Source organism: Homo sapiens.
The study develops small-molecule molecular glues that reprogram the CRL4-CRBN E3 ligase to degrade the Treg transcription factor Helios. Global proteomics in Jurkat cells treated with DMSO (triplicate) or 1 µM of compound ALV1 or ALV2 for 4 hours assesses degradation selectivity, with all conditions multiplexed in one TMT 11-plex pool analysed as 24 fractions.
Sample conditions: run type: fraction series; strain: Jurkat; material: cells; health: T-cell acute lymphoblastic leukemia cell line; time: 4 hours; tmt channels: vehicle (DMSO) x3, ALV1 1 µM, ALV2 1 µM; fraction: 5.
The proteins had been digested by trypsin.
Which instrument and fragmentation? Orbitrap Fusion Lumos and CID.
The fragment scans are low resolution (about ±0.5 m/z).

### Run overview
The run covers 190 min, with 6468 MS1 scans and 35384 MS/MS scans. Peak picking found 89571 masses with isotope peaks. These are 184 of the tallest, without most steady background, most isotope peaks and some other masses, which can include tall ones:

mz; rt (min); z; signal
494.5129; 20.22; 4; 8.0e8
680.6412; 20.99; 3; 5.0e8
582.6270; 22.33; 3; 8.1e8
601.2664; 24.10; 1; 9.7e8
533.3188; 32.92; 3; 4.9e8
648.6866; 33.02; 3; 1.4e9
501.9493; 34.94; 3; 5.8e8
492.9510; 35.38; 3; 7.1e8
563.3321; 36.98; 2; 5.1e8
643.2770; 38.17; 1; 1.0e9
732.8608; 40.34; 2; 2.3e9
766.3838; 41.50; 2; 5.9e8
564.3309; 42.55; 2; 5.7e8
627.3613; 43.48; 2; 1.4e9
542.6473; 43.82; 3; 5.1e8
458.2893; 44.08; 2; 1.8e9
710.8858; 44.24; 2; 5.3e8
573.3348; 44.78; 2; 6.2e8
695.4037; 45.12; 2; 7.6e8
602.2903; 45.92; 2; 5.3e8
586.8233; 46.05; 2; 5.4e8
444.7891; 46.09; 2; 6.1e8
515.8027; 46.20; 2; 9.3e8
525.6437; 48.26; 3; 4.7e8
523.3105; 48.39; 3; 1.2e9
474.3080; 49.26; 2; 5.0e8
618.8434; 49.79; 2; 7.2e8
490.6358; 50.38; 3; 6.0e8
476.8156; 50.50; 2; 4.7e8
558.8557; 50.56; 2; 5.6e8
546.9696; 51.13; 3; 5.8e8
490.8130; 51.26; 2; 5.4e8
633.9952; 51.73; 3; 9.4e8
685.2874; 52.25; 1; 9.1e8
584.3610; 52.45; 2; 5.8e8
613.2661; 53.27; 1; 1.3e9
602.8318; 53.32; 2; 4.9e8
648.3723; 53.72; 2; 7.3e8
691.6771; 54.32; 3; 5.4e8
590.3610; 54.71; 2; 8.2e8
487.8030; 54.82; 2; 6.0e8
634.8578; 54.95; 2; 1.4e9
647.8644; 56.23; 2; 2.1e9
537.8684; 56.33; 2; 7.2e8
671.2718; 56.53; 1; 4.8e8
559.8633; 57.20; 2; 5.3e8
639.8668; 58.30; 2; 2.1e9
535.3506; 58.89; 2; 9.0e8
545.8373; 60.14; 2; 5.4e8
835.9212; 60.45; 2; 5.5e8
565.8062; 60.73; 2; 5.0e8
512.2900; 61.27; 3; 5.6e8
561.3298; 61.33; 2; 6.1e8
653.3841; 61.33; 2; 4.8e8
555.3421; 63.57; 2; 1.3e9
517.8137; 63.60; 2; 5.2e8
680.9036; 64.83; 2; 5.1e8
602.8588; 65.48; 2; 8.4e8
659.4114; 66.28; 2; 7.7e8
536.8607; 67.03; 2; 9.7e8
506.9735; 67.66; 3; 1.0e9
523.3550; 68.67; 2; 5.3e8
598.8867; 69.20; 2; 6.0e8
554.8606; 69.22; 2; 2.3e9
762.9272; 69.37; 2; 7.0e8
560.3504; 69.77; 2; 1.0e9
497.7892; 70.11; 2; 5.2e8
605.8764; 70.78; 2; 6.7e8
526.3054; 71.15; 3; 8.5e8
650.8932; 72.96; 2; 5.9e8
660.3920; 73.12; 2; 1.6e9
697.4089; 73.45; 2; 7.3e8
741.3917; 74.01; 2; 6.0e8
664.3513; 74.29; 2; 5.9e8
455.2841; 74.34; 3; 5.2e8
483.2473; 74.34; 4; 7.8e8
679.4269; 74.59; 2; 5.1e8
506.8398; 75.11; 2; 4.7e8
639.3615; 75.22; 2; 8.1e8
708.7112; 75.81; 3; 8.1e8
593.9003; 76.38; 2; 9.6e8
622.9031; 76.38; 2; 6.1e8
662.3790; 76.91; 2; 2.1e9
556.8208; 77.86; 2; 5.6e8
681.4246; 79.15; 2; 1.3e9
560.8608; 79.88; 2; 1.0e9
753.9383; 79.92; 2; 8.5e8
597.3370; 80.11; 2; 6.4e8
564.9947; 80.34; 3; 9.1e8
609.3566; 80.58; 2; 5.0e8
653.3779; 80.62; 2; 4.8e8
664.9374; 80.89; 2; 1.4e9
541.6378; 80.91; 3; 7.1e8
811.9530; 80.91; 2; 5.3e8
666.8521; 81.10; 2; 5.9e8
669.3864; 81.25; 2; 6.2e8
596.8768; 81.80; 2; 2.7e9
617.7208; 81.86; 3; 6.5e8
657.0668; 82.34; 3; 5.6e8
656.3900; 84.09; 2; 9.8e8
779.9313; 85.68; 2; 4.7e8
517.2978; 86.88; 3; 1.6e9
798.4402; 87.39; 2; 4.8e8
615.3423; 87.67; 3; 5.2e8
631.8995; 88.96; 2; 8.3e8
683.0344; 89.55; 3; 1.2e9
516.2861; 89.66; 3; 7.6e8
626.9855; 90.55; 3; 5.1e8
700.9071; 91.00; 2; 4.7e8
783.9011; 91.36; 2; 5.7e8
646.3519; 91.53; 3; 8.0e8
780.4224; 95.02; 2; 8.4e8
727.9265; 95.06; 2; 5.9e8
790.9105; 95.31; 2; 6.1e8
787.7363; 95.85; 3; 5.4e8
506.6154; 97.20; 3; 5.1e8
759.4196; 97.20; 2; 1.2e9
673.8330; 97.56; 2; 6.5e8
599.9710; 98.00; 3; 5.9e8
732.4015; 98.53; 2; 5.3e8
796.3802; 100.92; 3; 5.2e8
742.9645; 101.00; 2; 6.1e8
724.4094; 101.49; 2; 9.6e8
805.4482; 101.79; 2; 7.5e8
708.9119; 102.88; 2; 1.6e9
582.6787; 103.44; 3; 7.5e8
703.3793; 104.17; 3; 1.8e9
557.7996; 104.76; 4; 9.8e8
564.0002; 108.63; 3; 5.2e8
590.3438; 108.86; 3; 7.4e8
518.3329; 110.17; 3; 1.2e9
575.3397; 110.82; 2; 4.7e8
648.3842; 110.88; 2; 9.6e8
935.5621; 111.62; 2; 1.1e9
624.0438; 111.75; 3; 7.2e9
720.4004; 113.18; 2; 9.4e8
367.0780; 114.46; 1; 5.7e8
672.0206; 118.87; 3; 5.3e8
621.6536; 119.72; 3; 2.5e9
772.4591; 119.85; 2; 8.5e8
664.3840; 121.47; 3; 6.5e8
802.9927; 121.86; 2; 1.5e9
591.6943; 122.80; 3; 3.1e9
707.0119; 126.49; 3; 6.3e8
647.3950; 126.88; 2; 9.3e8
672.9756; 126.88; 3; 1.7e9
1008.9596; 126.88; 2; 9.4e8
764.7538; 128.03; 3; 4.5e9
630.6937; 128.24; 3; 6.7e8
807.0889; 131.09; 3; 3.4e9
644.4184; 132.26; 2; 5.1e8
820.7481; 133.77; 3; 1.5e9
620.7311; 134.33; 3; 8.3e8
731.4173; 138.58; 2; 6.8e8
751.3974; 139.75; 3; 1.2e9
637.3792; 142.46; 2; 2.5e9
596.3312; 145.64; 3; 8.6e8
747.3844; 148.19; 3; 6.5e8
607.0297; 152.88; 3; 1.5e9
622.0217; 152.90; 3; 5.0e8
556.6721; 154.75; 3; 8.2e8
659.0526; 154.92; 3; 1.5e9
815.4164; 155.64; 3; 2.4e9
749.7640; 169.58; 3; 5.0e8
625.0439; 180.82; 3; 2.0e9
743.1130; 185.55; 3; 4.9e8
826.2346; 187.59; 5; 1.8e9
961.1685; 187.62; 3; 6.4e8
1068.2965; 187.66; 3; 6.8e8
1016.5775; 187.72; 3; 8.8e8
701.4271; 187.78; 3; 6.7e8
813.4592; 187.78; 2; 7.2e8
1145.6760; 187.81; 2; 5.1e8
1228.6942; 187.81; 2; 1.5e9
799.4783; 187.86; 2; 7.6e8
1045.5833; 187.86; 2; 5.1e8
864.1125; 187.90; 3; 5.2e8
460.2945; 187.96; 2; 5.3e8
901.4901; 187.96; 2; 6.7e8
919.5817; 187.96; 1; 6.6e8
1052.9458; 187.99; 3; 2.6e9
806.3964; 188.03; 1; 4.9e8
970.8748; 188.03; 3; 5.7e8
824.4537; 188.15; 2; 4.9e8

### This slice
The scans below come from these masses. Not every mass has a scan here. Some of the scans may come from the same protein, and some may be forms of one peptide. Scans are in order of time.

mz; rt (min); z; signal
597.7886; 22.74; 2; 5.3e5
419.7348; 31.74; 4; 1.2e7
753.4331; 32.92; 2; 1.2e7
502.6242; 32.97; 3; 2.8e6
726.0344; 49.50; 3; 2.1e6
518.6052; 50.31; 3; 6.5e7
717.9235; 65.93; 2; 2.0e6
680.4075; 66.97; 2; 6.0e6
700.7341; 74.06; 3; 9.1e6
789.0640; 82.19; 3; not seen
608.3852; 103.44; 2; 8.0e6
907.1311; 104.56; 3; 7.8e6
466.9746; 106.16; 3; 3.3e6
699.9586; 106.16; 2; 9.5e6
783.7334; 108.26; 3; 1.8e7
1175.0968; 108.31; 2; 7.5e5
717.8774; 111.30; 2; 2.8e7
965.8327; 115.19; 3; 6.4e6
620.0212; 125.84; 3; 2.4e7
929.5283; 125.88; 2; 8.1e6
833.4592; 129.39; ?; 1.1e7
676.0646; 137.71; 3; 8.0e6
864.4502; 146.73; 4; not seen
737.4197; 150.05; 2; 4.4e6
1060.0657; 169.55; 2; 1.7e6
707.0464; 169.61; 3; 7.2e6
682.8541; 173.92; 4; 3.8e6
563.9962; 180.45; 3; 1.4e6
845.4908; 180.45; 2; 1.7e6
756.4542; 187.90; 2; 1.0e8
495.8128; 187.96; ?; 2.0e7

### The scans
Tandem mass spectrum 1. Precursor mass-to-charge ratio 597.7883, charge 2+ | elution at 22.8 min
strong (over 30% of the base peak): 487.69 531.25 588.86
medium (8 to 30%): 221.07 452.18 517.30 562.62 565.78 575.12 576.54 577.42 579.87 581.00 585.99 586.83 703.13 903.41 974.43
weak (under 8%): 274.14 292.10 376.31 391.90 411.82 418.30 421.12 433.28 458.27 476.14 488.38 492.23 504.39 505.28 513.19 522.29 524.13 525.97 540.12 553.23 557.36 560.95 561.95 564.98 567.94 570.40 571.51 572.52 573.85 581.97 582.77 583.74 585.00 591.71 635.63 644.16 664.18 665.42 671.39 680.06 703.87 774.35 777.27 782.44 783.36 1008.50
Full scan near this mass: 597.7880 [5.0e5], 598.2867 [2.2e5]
Peptide call: (tmt)-STLGDAEASD
Estimated probability: 99%
Competing matches: none found
Source protein: BRISC complex subunit Abraxas 2 (ABRAXAS2, Q15018)
What each peak is:
b3: 531.25
precursor-H2O++: 588.86
b8: 974.43
b7: 903.41
y2: 221.07
b6: 774.35
y3: 292.10
y7: 664.18
y4: 421.12
b3-H2O: 513.19
y5: 492.23
y3-H2O: 274.14
b2: 418.30
y8: 777.27

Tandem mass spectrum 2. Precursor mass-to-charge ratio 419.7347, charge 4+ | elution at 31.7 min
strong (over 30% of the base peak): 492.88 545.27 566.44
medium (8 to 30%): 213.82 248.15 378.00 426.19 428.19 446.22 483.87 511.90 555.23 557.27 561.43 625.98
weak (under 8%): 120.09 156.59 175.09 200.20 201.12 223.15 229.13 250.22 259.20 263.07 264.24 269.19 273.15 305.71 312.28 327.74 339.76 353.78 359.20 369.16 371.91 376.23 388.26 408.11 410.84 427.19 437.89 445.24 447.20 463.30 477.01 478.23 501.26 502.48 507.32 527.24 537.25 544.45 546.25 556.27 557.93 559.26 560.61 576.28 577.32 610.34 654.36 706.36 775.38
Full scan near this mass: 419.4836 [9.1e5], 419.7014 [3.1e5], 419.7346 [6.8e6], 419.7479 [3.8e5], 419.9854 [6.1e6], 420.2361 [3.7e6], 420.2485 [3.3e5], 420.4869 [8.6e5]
Peptide call: (tmt)-EPLEMARPPGPPR
Estimated probability: 30%
Competing matches: none found
Source protein: Transcription factor Gibbin (AHDC1, Q5TGY3), if the peptide is right
What each peak is:
y10-H2O++: 545.27
y4: 426.19
b9++: 625.98
y4++: 213.82
a2: 428.19
y4 M+1: 427.19
y3: 369.16
b10++: 654.36
y1: 175.09
b1: 359.20

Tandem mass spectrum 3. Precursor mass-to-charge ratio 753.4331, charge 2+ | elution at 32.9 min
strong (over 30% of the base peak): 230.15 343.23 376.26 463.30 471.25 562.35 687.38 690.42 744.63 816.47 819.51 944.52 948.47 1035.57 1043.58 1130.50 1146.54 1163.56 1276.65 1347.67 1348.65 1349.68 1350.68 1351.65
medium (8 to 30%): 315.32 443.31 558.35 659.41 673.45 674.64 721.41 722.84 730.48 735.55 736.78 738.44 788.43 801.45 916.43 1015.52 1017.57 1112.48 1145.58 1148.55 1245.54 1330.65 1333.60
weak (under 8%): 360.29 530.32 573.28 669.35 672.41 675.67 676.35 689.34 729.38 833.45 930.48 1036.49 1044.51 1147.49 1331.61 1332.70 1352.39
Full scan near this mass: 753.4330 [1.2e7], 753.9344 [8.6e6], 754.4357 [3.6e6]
Peptide call: (tmt)-LQSEEQVSK(tmt)
Estimated probability: 99%
Competing matches: none found
Source protein: F-BAR domain only protein 1 (FCHO1, O14526)
What each peak is:
precursor-H2O++: 744.63
y7: 1035.57
y2: 463.30
b7: 1043.58
b5: 816.47
y8: 1163.56
y5: 819.51
b6: 944.52
y4: 690.42
b4: 687.38
b2: 471.25
b1: 343.23
y3: 562.35
b8: 1130.50
y6: 948.47
y1: 376.26
a1: 315.32
b3: 558.35
y8-H2O: 1145.58
a5: 788.43
y4-NH3: 673.45
a4: 659.41
y5-H2O: 801.45
a2: 443.31
a7: 1015.52
y7-H2O: 1017.57
b8-H2O: 1112.48
a3: 530.32
y4-H2O: 672.41
y6-H2O: 930.48
b4-H2O: 669.35
b7 M+1: 1044.51
y7 M+1: 1036.49
y8-H2O++: 573.28

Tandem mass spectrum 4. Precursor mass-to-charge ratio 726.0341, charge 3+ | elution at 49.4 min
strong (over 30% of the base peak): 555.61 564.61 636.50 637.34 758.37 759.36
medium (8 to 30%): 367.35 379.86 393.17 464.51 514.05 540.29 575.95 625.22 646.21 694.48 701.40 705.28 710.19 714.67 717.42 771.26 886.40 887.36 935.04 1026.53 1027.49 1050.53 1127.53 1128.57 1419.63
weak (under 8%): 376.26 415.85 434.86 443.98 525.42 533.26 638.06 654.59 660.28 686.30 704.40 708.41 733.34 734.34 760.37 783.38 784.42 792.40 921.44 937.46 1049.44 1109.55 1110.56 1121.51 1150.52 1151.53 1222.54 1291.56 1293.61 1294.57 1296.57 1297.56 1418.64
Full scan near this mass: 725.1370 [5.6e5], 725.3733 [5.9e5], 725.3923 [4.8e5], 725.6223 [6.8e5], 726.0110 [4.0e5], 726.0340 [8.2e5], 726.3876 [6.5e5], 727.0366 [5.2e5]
Peptide call: (tmt)-YDQPPPVTYQPQQTER
Estimated probability: 99%
Competing matches: none found
Source protein: Protein salvador homolog 1 (SAV1, Q9H4B6)
What each peak is:
y6: 758.37
b8++: 564.61
y6 M+1: 759.36
b8-H2O++: 555.61
y7: 886.40
b10++: 710.19
b7: 1026.53
y6++: 379.86
y13++: 771.26
y10++: 625.22
y9++: 575.95
b1: 393.17
b8: 1127.53
a4: 705.28
b4++: 367.35
b9++: 646.21
y8: 1049.44
y9: 1150.52
y9 M+1: 1151.53
b4: 733.34
y8++: 525.42
b8-NH3: 1110.56
b8-H2O: 1109.55
y4: 533.26
b10: 1418.64

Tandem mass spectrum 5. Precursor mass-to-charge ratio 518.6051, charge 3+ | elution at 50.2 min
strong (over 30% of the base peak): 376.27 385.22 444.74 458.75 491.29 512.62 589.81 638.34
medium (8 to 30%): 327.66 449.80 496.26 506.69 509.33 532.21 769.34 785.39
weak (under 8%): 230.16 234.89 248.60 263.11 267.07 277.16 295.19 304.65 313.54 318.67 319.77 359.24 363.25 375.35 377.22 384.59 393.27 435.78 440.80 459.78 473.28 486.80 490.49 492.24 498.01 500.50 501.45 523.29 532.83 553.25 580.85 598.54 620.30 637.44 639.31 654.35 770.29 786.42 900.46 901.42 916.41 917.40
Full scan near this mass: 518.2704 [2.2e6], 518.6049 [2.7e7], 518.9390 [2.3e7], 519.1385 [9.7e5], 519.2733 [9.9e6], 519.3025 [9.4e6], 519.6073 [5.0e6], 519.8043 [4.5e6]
Peptide call: (tmt)-EHGTDFFDK(tmt)
Estimated probability: 99%
Competing matches: none found
Source protein: BRISC complex subunit Abraxas 2 (ABRAXAS2, Q15018)
What each peak is:
b5++: 385.22
b6++: 458.75
y2: 491.29
y3: 638.34
precursor-H2O+++: 512.62
y1: 376.27
b8++: 589.81
y4: 785.39
b7++: 532.21
b2: 496.26
b6-H2O++: 449.80
b5: 769.34
b4++: 327.66
y3 M+1: 639.31
b6: 916.41
y5: 900.46
b8-H2O++: 580.85
y4++: 393.27
y3++: 319.77
b4: 654.35
b2++: 248.60
b4-H2O++: 318.67
b7-H2O++: 523.29
y4 M+1: 786.42
b3++: 277.16
b3: 553.25
y1 M+1: 377.22
b5 M+1: 770.29
b6 M+1: 917.40
y5 M+1: 901.42

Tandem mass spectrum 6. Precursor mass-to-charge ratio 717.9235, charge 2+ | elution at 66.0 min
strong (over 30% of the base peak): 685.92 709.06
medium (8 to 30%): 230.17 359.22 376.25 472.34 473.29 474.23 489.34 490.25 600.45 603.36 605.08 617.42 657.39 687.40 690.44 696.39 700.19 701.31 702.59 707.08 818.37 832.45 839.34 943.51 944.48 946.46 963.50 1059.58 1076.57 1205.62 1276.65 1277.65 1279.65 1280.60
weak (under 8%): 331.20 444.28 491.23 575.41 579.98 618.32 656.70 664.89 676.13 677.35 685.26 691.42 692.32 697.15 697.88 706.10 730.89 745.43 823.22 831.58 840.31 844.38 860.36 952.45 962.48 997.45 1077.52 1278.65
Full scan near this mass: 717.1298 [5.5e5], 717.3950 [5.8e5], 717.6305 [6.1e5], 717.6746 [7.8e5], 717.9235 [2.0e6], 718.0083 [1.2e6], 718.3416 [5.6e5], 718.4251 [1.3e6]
Peptide call: (tmt)-ELMSQQLK(tmt)
Estimated probability: 99%
Competing matches: none found
Source protein: Phosphatidylinositol-3,5-bisphosphate 3-phosphatase MTMR4 (MTMR4, Q9NYA4)
What each peak is:
precursor-H2O++: 709.06
y5: 832.45
y6: 963.50
b7: 1059.58
b2: 472.34
b3: 603.36
y7: 1076.57
y1: 376.25
b6: 946.46
b1: 359.22
y3-NH3: 600.45
b4: 690.44
y2: 489.34
y3: 617.42
b5: 818.37
b2 M+1: 473.29
y7 M+1: 1077.52
a3: 575.41
b4 M+1: 691.42
y4: 745.43
y3 M+1: 618.32
a1: 331.20
a2: 444.28

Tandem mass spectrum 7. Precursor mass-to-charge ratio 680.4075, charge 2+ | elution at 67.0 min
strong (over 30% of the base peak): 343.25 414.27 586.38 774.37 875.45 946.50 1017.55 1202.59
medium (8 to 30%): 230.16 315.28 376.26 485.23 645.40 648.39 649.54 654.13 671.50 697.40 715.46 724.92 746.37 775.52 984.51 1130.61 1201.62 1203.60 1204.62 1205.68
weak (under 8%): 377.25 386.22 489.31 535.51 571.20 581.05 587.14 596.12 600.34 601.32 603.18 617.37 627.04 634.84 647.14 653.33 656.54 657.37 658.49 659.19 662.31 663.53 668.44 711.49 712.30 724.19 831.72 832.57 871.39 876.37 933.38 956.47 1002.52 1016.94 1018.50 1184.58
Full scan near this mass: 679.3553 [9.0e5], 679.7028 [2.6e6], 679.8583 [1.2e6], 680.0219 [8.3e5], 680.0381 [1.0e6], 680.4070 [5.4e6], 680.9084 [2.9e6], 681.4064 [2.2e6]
Peptide call: (tmt)-LAAC(cam)EPLK(tmt)
Estimated probability: 99%
Competing matches: none found
Source protein: Transcription factor Gibbin (AHDC1, Q5TGY3)
What each peak is:
y3: 586.38
b5: 774.37
y7: 1017.55
y6: 946.50
b1: 343.25
b2: 414.27
y5: 875.45
y1: 376.26
b3: 485.23
precursor-H2O++: 671.50
b4: 645.40
b7: 984.51
y4: 715.46
a5: 746.37
a1: 315.28
y4-H2O: 697.40
b5 M+1: 775.52
y2: 489.31
a2: 386.22
a4: 617.37
b6: 871.39
y5 M+1: 876.37
y1 M+1: 377.25
y7 M+1: 1018.50

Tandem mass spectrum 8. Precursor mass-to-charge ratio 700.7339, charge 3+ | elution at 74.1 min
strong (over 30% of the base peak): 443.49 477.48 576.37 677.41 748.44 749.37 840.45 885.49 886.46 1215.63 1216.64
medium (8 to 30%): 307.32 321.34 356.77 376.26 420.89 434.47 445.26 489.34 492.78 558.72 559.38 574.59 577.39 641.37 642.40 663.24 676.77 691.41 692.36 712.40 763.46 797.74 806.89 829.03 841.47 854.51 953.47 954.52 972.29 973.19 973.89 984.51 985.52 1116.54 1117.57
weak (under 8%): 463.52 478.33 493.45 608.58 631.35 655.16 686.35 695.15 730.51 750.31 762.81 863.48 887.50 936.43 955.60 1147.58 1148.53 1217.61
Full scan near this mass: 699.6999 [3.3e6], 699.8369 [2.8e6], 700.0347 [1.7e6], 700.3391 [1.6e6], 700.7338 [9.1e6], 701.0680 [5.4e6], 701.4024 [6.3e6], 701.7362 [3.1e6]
Peptide call: (tmt)-SQPVAQIYVHGDSLK(tmt)
Estimated probability: 99%
Competing matches: none found
Source protein: Long-chain-fatty-acid--CoA ligase 6 (ACSL6, Q9UKU0)
What each peak is:
y5: 748.44
y6++: 443.49
b7++: 477.48
y6: 885.49
y5 M+1: 749.37
b6: 840.45
y3: 576.37
b9: 1215.63
b7: 953.47
y4: 691.41
b6++ or y9+++: 420.89
y1: 376.26
b4: 641.37
b2: 445.26
b8: 1116.54
y8++: 574.59
y7: 984.51
b13++: 806.89
y3 M+1: 577.39
y2: 489.34
y7++: 492.78
b8++: 558.72
b4 M+1: 642.40
b10++: 676.77
b4++: 321.34
b5: 712.40
y8: 1147.58
b9++: 608.58
b12++: 762.81
y9++: 631.35
b7-NH3: 936.43

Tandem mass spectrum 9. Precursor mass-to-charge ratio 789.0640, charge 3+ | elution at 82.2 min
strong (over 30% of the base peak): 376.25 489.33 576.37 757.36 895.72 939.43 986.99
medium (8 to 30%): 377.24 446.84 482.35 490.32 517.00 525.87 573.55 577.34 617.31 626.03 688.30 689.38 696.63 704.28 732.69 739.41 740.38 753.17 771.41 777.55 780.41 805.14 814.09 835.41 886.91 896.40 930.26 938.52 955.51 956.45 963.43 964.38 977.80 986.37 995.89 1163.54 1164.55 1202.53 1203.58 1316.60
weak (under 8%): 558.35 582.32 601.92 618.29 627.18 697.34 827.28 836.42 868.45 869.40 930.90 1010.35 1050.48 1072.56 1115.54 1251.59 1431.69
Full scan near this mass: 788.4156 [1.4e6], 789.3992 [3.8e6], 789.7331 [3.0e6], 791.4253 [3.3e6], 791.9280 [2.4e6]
Peptide call: (tmt)-NSSVAM(ox)GASLSC(cam)SEYSLK(tmt)
Estimated probability: 99%
Competing matches: none found
Source protein: Copper homeostasis protein cutC homolog (CUTC, Q9NTM9)
What each peak is:
y12-H2O++ or y12-NH3++: 757.36
y1: 376.25
b15++: 895.72
y2: 489.33
y3: 576.37
b8: 963.43
b4: 617.31
b11++: 626.03
y4: 739.41
b8 M+1: 964.38
y3 M+1: 577.34
b10: 1163.54
b14++: 814.09
y1 M+1: 377.24
b8++: 482.35
y6: 955.51
y2 M+1: 490.32
y6-NH3: 938.52
y8: 1202.53
b6: 835.41
b17-H2O++: 986.37
y6 M+1: 956.45
b17++: 995.89
y8 M+1: 1203.58
b5: 688.30
b7++: 446.84
b9++: 525.87
b4 M+1: 618.29
y5: 868.45
y8++: 601.92
b6 M+1: 836.42
b10++: 582.32
y7: 1115.54
b9: 1050.48

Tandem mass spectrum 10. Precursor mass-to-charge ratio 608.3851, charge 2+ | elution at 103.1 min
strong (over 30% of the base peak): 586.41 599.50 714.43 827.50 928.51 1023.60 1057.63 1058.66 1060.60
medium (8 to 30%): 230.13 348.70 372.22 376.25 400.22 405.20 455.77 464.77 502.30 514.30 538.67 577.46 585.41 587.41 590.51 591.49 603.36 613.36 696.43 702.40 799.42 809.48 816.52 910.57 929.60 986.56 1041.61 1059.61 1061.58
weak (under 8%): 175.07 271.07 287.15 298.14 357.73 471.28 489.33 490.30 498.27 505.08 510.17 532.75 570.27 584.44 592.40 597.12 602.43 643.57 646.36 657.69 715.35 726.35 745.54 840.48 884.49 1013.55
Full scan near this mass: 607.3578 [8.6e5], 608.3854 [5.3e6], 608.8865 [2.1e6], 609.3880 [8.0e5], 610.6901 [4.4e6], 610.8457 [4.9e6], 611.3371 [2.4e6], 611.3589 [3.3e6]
Peptide call: (tmt)-GLNVTLTIR
Estimated probability: 99%
Competing matches: none found
Source protein: Poly(rC)-binding protein 1 (PCBP1, Q15365) (or a close relative)
What each peak is:
precursor-H2O++: 599.50
b7: 928.51
b6: 827.50
b5: 714.43
b8-H2O: 1023.60
b7-H2O: 910.57
b8: 1041.61
y7: 816.52
b3: 514.30
a2 or y3-NH3: 372.22
b4: 613.36
a4 or y5-H2O: 585.41
b5-H2O: 696.43
y8: 929.60
b2: 400.22
b6-H2O: 809.48
y6: 702.40
y5: 603.36
y7-NH3: 799.42
y4: 502.30
y1: 175.07
b1: 287.15
y2-NH3: 271.07
b5 M+1: 715.35
a8: 1013.55

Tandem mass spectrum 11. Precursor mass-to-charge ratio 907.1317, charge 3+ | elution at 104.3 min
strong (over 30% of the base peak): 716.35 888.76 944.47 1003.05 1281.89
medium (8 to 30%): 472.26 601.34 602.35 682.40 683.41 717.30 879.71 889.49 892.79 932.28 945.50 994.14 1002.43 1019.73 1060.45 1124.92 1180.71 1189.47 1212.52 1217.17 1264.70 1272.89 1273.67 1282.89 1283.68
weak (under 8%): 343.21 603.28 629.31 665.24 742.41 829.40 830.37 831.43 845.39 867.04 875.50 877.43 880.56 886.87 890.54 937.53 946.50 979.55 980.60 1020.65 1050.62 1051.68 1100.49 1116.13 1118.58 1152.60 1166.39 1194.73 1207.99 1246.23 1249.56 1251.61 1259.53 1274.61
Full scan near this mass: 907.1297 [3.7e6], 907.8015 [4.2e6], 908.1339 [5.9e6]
Peptide call: (tmt)-LEEDIN(deam)SSMTNSTAASRPPVTLR
Estimated probability: 95%
Competing matches: none found
Source protein: Poly(rC)-binding protein 1 (PCBP1, Q15365)
What each peak is:
y17++: 888.76
b6: 944.47
b4: 716.35
y6: 682.40
b17++: 1019.73
y22++: 1189.47
y21++: 1124.92
b6 M+1: 945.50
y20++: 1060.45
b4 M+1: 717.30
y19++: 1002.43
y6 M+1: 683.41
b2: 472.26
b3: 601.34
b5: 829.40
y10-NH3: 1050.62
b8: 1118.58
b8-H2O: 1100.49
b9: 1249.56
y9-NH3: 979.55
b1: 343.21
b5 M+1: 830.37

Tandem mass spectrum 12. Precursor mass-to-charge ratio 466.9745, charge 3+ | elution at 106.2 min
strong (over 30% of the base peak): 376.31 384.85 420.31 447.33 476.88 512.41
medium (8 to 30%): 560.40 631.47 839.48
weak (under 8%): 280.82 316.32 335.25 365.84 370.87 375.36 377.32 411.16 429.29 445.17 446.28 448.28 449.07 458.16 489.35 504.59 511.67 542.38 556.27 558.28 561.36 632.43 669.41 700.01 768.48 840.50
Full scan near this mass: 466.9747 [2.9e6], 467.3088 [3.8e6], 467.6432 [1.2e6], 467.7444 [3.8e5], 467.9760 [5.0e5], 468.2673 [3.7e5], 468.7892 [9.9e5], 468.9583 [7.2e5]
Peptide call: (tmt)-TPQIVALAK(tmt)
Estimated probability: 99%
Competing matches: none found
Source protein: Phosphatidylinositol-3,5-bisphosphate 3-phosphatase MTMR4 (MTMR4, Q9NYA4) (or a close relative)
What each peak is:
b6++: 420.31
b8++: 512.41
y2: 447.33
y1: 376.31
b7++: 476.88
b5++: 384.85
y3: 560.40
y4: 631.47
b6: 839.48
b4: 669.41
b4++: 335.25
y2 M+1: 448.28
b5: 768.48
y3++: 280.82
y4++: 316.32
y1 M+1: 377.32
b3: 556.27
y3 M+1: 561.36
y2-H2O: 429.29
y5++: 365.84
b6 M+1: 840.50
y4 M+1: 632.43

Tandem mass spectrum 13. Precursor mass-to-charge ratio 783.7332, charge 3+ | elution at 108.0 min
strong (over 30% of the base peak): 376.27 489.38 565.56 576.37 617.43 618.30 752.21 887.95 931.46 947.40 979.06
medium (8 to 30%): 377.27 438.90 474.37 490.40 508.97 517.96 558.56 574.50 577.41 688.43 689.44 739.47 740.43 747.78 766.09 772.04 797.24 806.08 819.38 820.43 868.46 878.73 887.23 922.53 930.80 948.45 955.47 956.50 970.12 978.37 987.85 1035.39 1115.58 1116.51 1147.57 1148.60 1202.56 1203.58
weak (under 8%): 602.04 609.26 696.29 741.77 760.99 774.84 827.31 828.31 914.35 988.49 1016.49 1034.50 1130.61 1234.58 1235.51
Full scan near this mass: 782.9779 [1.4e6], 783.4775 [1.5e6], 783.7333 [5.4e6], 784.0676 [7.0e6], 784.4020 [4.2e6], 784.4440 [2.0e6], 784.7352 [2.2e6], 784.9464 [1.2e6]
Compared with scan 9, this peptide measures about 15.99 Da lighter. The peaks in common include that scan's y2, y3, y4, y5, y6, y7, y8 and y8++. Moved by the same mass, divided by the ion's charge: that scan's b6 to 819.38, b8 to 947.40, b9 to 1034.50, b9++ to 517.96, b10 to 1147.57.
Peptide call: (tmt)-NSSVAMGASLSC(cam)SEYSLK(tmt)
Estimated probability: 99%
Competing matches: none found
Source protein: Copper homeostasis protein cutC homolog (CUTC, Q9NTM9)
What each peak is:
y1: 376.27
y2: 489.38
b10-H2O++: 565.56
y3: 576.37
b4: 617.43
b8: 947.40
y4: 739.47
b6: 819.38
b8 M+1: 948.45
b5: 688.43
b10: 1147.57
b14++: 806.08
y1 M+1: 377.27
y4 M+1: 740.43
b9-H2O++: 508.97
y2 M+1: 490.40
y6: 955.47
y3 M+1: 577.41
y8: 1202.56
b9++: 517.96
y5: 868.46
b16++: 930.80
b5 M+1: 689.44
b10++: 574.50
y7: 1115.58
y12++: 766.09
y8++: 602.04
b9: 1034.50
b11: 1234.58
b10-NH3: 1130.61
b9-H2O: 1016.49

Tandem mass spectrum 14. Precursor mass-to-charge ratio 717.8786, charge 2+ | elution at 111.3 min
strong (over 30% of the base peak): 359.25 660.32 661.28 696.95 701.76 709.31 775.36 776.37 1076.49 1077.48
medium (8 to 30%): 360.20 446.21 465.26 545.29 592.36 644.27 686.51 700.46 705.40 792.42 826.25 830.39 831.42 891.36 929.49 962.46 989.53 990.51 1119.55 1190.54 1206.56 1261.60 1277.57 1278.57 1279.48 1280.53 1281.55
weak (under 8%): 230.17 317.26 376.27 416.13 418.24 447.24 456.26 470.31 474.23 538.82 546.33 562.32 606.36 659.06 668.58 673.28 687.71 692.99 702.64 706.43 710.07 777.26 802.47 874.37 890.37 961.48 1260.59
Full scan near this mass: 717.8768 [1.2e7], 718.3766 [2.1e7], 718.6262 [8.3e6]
Peptide call: (tmt)-SEVDGLMDLAR
Estimated probability: 99%
Competing matches: none found
Source protein: Dehydrodolichyl diphosphate synthase complex subunit DHDDS (DHDDS, Q86SQ9)
What each peak is:
b4: 660.32
y7: 775.36
y3: 359.25
precursor-H2O++: 709.31
b8: 1076.49
b2: 446.21
b6: 830.39
y9: 989.53
b3: 545.29
b2 M+1: 447.24
b10: 1260.59
y8: 890.37
y4: 474.23
a2: 418.24
b1: 317.26
b7: 961.48
y4-H2O: 456.26
a6: 802.47

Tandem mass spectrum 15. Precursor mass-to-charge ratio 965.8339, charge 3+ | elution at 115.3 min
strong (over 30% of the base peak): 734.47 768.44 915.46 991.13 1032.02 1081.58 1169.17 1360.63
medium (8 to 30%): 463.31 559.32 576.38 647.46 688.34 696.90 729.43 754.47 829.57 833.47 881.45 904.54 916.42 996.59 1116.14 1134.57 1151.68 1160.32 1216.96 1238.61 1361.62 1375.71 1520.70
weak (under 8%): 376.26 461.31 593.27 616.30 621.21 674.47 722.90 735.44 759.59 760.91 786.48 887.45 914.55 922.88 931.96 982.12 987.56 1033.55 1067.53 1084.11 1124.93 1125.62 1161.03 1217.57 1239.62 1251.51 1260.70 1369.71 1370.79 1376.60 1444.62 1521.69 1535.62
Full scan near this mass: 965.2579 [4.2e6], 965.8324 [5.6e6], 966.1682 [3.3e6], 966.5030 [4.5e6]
Peptide call: (tmt)-TLDGIGEPPEHC(cam)PETEAVSALSK(tmt)
Estimated probability: 99%
Competing matches: none found
Source protein: Phosphatidylinositol-3,5-bisphosphate 3-phosphatase MTMR4 (MTMR4, Q9NYA4)
What each peak is:
y16++: 991.13
b7: 915.46
y11: 1360.63
b18++: 1081.58
b12++ or b6-H2O: 768.44
y5: 734.47
y20++: 1169.17
b17++: 1032.02
b3: 559.32
b11++: 688.34
y11 M+1: 1361.62
b10: 1238.61
b20-H2O++: 1151.68
b16++: 996.59
y6: 833.47
y7: 904.54
b7 M+1: 916.42
y12: 1520.70
y3: 576.38
b21++: 1216.96
y13++: 829.57
b19-H2O++: 1116.14
b14++: 881.45
b11: 1375.71
y2: 463.31
y9: 1134.57
y4: 647.46
b5: 729.43
y20-H2O++ or b20++: 1160.32
y8: 1033.55
b19++: 1124.93
y18++: 1084.11
b12: 1535.62
b22++: 1260.70
y16-H2O++: 982.12
b6: 786.48
y5 M+1: 735.44
b15-H2O++: 922.88
y1: 376.26
y12 M+1: 1521.69
b16-H2O++: 987.56
b15++: 931.96
b11 M+1: 1376.60
b10 M+1: 1239.62
b4: 616.30

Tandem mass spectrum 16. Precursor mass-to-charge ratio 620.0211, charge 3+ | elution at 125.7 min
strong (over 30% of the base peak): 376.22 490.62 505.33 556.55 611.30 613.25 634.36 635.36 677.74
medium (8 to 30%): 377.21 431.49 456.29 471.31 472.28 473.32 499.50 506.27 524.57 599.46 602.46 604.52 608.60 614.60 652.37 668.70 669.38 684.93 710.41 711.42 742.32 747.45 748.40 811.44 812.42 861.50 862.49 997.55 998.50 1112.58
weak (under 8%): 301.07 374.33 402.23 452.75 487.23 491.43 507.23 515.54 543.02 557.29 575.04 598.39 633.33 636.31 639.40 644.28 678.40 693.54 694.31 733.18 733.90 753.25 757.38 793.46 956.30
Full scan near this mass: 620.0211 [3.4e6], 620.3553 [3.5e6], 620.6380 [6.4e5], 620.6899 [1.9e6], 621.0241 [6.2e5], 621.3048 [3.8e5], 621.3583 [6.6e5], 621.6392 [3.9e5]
Peptide call: (tmt)-LQPAATWNLEEK(tmt)
Estimated probability: 99%
Competing matches: none found
Source protein: F-BAR domain only protein 1 (FCHO1, O14526)
What each peak is:
b9++: 613.25
y2: 505.33
y3: 634.36
y1: 376.22
b10++: 677.74
b8++: 556.55
b7-H2O++: 490.62
y3 M+1: 635.36
y2 M+1: 506.27
b6: 811.44
b11++: 742.32
b2: 471.31
b5: 710.41
y4: 747.45
y1 M+1: 377.21
y5: 861.50
y6++: 524.57
b7++: 499.50
y4 M+1: 748.40
b7: 997.55
y5++: 431.49
b2 M+1: 472.28
y2-H2O: 487.23
y10++: 694.31
b4: 639.40
y7++: 575.04
y4++: 374.33
b6-H2O: 793.46

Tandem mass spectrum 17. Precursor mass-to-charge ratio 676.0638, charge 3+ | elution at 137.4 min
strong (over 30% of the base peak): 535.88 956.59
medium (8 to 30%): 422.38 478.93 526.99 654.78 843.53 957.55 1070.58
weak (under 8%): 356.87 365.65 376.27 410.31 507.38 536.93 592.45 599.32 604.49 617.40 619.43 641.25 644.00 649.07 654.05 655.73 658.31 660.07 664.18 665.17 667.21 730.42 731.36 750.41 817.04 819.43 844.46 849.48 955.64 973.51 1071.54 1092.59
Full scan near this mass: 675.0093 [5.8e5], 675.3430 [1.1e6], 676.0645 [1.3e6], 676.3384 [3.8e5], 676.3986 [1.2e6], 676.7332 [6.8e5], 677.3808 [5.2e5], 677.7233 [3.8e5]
Peptide call: (tmt)-ATAGSLILPPGPGGTMK(tmt)
Estimated probability: 99%
Competing matches: none found
Source protein: F-BAR domain only protein 1 (FCHO1, O14526)
What each peak is:
y9++: 535.88
b8: 956.59
y9: 1070.58
b8++: 478.93
b7++: 422.38
b8 M+1: 957.55
b7: 843.53
b6: 730.42
y10++: 592.45
y9 M+1: 1071.54
y6: 819.43
y8: 973.51
y1: 376.27
b7 M+1: 844.46
b6 M+1: 731.36

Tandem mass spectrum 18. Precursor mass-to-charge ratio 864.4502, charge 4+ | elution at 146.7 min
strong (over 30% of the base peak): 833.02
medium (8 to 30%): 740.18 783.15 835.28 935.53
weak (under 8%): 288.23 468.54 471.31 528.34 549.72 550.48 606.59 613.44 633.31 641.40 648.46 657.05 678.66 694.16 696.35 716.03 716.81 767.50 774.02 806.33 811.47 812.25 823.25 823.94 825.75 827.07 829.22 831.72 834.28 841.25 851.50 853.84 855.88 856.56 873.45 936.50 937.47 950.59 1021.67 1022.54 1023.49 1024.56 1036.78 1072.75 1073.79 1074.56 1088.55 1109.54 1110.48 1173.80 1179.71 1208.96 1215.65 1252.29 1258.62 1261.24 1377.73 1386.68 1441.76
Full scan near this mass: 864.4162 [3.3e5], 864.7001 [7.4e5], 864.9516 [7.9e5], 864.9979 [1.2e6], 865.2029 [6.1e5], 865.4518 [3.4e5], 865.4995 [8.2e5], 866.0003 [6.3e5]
Peptide call: (tmt)-SSNDHGSLALTPRPQLELAESSPAASFLSSR
Estimated probability: 99%
Competing matches: none found
Source protein: 2-(3-amino-3-carboxypropyl)histidine synthase subunit 2 (DPH2, Q9BQC3)
What each peak is:
y16++: 833.02
b20+++ or b13++: 783.15
y9: 935.53
b19+++: 740.18
y11: 1109.54
y9++: 468.54
y10: 1022.54
y6: 696.35
y11 M+1: 1110.48
y10 M+1: 1023.49

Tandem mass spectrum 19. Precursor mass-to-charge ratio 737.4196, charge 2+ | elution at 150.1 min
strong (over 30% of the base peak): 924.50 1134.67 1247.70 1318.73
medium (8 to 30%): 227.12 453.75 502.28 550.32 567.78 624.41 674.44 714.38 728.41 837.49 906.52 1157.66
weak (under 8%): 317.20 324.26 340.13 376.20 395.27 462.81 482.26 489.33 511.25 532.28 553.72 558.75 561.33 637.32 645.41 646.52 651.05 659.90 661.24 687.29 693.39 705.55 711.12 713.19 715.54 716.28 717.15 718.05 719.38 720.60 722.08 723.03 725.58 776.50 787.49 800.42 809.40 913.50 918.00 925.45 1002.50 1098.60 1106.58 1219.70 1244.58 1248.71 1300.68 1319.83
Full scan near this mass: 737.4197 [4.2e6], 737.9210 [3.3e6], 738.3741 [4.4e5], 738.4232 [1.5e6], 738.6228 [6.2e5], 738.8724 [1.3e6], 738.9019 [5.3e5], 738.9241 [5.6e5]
Peptide call: (tmt)-SPFIYSPIIAH
Estimated probability: 99%
Competing matches: none found
Source protein: Trafficking protein particle complex subunit 9 (TRAPPC9, Q96Q05)
What each peak is:
b10: 1318.73
b9: 1247.70
b6: 924.50
b8: 1134.67
b5: 837.49
precursor-H2O++: 728.41
b4: 674.44
b6-H2O: 906.52
y10: 1157.66
y5: 550.32
y2: 227.12
y3: 340.13
y6: 637.32
b1: 317.20
b10 M+1: 1319.83
b3: 561.33
b9 M+1: 1248.71
y7: 800.42
a9: 1219.70
b10-H2O: 1300.68
b6 M+1: 925.45
y8: 913.50
y5-H2O: 532.28

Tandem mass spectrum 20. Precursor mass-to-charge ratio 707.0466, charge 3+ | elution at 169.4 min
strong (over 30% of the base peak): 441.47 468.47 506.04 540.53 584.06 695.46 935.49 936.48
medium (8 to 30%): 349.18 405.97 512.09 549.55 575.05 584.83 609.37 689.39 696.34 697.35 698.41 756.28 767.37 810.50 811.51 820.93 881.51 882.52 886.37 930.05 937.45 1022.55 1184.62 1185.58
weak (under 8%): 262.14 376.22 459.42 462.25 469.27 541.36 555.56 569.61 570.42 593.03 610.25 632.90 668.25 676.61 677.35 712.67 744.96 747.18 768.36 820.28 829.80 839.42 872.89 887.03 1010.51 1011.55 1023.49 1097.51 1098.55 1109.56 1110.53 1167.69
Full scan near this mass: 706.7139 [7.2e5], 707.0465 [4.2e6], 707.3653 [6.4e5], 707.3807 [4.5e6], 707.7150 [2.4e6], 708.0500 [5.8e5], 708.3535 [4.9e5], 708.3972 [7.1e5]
Against scan 18, the neutral mass is about 1335.65 Da lighter. Shared peaks include that scan's y6, y9, y9++, y10 and y11.
Peptide call: (tmt)-PQLELAESSPAASFLSSR
Estimated probability: 99%
Competing matches: none found
Source protein: 2-(3-amino-3-carboxypropyl)histidine synthase subunit 2 (DPH2, Q9BQC3)
What each peak is:
b9-H2O++: 584.06
y9: 935.49
y9++: 468.47
b7++: 506.04
b6++: 441.47
b15++: 886.37
b4: 697.35
y6: 696.34
b5: 810.50
b5++: 405.97
y3: 349.18
b9: 1184.62
b6: 881.51
b13++: 756.28
y5: 609.37
b4 M+1: 698.41
y7: 767.37
y10: 1022.55
y10++: 512.09
y4: 462.25
b7: 1010.51
b9++: 593.03
y5 M+1: 610.25
y2: 262.14
y11: 1109.56
b8: 1097.51

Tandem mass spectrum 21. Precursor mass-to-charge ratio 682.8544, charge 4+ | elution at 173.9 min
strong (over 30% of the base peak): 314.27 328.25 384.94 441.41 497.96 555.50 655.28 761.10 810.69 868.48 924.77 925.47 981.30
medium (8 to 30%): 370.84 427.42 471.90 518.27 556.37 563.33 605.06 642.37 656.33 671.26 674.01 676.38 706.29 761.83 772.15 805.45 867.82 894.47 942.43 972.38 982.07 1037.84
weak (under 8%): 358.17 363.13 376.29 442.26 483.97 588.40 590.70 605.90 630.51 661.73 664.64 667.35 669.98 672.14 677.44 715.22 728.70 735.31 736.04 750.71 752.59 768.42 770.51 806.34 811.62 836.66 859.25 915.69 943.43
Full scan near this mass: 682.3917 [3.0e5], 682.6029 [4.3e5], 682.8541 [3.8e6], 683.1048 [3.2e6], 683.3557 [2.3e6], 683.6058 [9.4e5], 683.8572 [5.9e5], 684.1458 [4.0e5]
Peptide call: (tmt)-QC(cam)HLLLDVFNSTEHELTVSTR
Estimated probability: 99%
Competing matches: none found
Source protein: Trafficking protein particle complex subunit 9 (TRAPPC9, Q96Q05)
What each peak is:
y16++: 924.77
y17++: 981.30
b4++: 384.94
b7++: 555.50
b5++: 441.41
y13++: 761.10
b3++: 328.25
b3: 655.28
y14++: 810.69
b6++: 497.96
b8++: 605.06
y15++: 867.82
y18++: 1037.84
b2: 518.27
b3 M+1: 656.33
y8++: 471.90
y6: 676.38
b14+++: 642.37
y7: 805.45
y5: 563.33
y8: 942.43
y7 M+1: 806.34
y11++: 630.51
b1: 358.17
y3: 363.13
b10++: 735.31
b4: 768.42
y6 M+1: 677.44

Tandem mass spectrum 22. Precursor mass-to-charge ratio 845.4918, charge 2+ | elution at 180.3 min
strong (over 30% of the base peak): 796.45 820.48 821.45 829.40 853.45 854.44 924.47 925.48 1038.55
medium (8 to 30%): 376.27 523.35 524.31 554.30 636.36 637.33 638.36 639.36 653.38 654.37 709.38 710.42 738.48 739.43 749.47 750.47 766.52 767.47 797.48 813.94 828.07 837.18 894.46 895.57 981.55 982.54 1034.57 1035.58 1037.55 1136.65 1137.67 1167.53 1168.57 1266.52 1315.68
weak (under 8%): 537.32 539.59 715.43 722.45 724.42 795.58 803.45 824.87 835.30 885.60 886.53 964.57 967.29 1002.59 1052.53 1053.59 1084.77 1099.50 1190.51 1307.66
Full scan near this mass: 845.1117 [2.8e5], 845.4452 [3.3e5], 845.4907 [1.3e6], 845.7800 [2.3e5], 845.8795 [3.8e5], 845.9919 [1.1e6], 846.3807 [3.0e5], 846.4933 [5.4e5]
Peptide call: VNVAGLVLAGSADFK(tmt)
Estimated probability: 99%
Competing matches: none found
Source protein: Eukaryotic peptide chain release factor subunit 1 (ETF1, P62495)
What each peak is:
y6: 853.45
y7: 924.47
b9-NH3: 820.48
y5: 796.45
y3: 638.36
y2: 523.35
y4: 709.38
y8: 1037.55
b8: 766.52
y1: 376.27
b10: 894.46
b7: 653.38
b12-NH3: 1035.58
b7-NH3: 636.36
a8: 738.48
b8-NH3: 749.47
y9: 1136.65
b13: 1167.53
b12-H2O: 1034.57
b6: 554.30
b7 M+1: 654.37
b11: 981.55
b11-NH3: 964.57
b6-NH3: 537.32
b12: 1052.53

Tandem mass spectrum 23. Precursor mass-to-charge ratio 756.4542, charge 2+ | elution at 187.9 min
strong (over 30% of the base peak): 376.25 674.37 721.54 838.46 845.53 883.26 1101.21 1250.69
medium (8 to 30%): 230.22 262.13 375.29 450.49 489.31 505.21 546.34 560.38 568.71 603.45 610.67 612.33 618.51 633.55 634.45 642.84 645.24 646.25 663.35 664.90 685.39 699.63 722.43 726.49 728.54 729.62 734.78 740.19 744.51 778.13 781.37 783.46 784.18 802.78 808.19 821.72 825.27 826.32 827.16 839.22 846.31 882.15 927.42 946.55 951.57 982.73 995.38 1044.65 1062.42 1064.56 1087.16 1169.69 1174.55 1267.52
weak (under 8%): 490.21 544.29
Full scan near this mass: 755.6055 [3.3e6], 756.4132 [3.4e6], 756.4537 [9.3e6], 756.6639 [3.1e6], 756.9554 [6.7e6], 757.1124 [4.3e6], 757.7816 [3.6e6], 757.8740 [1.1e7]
Peptide call: (tmt)-LGPLLDILADSR
Estimated probability: 99%
Competing matches: none found
Source protein: Mannosyl-oligosaccharide glucosidase (MOGS, Q13724)
What each peak is:
b10: 1250.69
b6: 838.46
y6: 674.37
y2: 262.13
y11: 1169.69
b7: 951.57
b8: 1064.56
y5-NH3: 544.29

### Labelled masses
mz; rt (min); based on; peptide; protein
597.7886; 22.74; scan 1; (tmt)-STLGDAEASD; ABRAXAS2
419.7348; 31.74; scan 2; (tmt)-EPLEMARPPGPPR (only a guess); AHDC1, if the peptide is right
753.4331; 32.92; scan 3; (tmt)-LQSEEQVSK(tmt); FCHO1
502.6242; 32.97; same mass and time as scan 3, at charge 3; (tmt)-LQSEEQVSK(tmt); FCHO1
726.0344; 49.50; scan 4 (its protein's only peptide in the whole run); (tmt)-YDQPPPVTYQPQQTER; SAV1 (rests on one peptide)
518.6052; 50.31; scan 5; (tmt)-EHGTDFFDK(tmt); ABRAXAS2
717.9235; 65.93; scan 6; (tmt)-ELMSQQLK(tmt); MTMR4
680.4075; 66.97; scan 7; (tmt)-LAAC(cam)EPLK(tmt); AHDC1
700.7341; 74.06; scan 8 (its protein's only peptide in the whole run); (tmt)-SQPVAQIYVHGDSLK(tmt); ACSL6 (rests on one peptide)
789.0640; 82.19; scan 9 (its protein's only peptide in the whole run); (tmt)-NSSVAM(ox)GASLSC(cam)SEYSLK(tmt); CUTC (rests on one peptide)
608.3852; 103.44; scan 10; (tmt)-GLNVTLTIR; PCBP1 (or a close relative)
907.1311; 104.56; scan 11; (tmt)-LEEDIN(deam)SSMTNSTAASRPPVTLR; PCBP1
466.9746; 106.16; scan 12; (tmt)-TPQIVALAK(tmt); MTMR4 (or a close relative)
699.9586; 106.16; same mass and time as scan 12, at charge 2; (tmt)-TPQIVALAK(tmt); MTMR4 (or a close relative)
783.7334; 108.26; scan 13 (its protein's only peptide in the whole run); (tmt)-NSSVAMGASLSC(cam)SEYSLK(tmt); CUTC (rests on one peptide)
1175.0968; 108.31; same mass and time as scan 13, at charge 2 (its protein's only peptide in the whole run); (tmt)-NSSVAMGASLSC(cam)SEYSLK(tmt); CUTC (rests on one peptide)
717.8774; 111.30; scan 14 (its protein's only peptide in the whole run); (tmt)-SEVDGLMDLAR; DHDDS (rests on one peptide)
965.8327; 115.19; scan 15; (tmt)-TLDGIGEPPEHC(cam)PETEAVSALSK(tmt); MTMR4
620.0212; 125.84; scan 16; (tmt)-LQPAATWNLEEK(tmt); FCHO1
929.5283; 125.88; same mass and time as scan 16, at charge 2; (tmt)-LQPAATWNLEEK(tmt); FCHO1
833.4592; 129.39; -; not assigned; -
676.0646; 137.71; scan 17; (tmt)-ATAGSLILPPGPGGTMK(tmt); FCHO1
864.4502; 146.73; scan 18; (tmt)-SSNDHGSLALTPRPQLELAESSPAASFLSSR; DPH2
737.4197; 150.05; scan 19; (tmt)-SPFIYSPIIAH; TRAPPC9
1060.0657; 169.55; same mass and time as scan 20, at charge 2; (tmt)-PQLELAESSPAASFLSSR; DPH2
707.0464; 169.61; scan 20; (tmt)-PQLELAESSPAASFLSSR; DPH2
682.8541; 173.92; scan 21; (tmt)-QC(cam)HLLLDVFNSTEHELTVSTR; TRAPPC9
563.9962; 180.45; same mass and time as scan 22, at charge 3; VNVAGLVLAGSADFK(tmt); ETF1
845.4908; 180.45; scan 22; VNVAGLVLAGSADFK(tmt); ETF1
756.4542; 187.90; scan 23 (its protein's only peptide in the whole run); (tmt)-LGPLLDILADSR; MOGS (rests on one peptide)
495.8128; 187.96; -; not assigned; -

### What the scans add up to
- Scans 1 and 5: 2 peptides of BRISC complex subunit Abraxas 2 (ABRAXAS2, Q15018). These scans cover residues 191-199 and 294-303 of its 415 residues.
- Scans 3, 16 and 17: 3 peptides of F-BAR domain only protein 1 (FCHO1, O14526). These scans cover residues 382-398, 425-433 and 803-814 of its 889 residues.
- Scans 6, 12 and 15: 3 peptides of Phosphatidylinositol-3,5-bisphosphate 3-phosphatase MTMR4 (MTMR4, Q9NYA4). These scans cover residues 414-422, 744-766 and 1180-1187 of its 1195 residues. 1 of the peptides could also come from a close relative.
- Scans 10 and 11: 2 peptides of Poly(rC)-binding protein 1 (PCBP1, Q15365). These scans cover residues 9-17 and 79-101 of its 356 residues. 1 of the peptides could also come from a close relative.
- Scans 18 and 20: 2 peptides of 2-(3-amino-3-carboxypropyl)histidine synthase subunit 2 (DPH2, Q9BQC3). These scans cover residues 425-455 of its 489 residues.
- Scans 19 and 21: 2 peptides of Trafficking protein particle complex subunit 9 (TRAPPC9, Q96Q05). These scans cover residues 569-579 and 903-923 of its 1148 residues.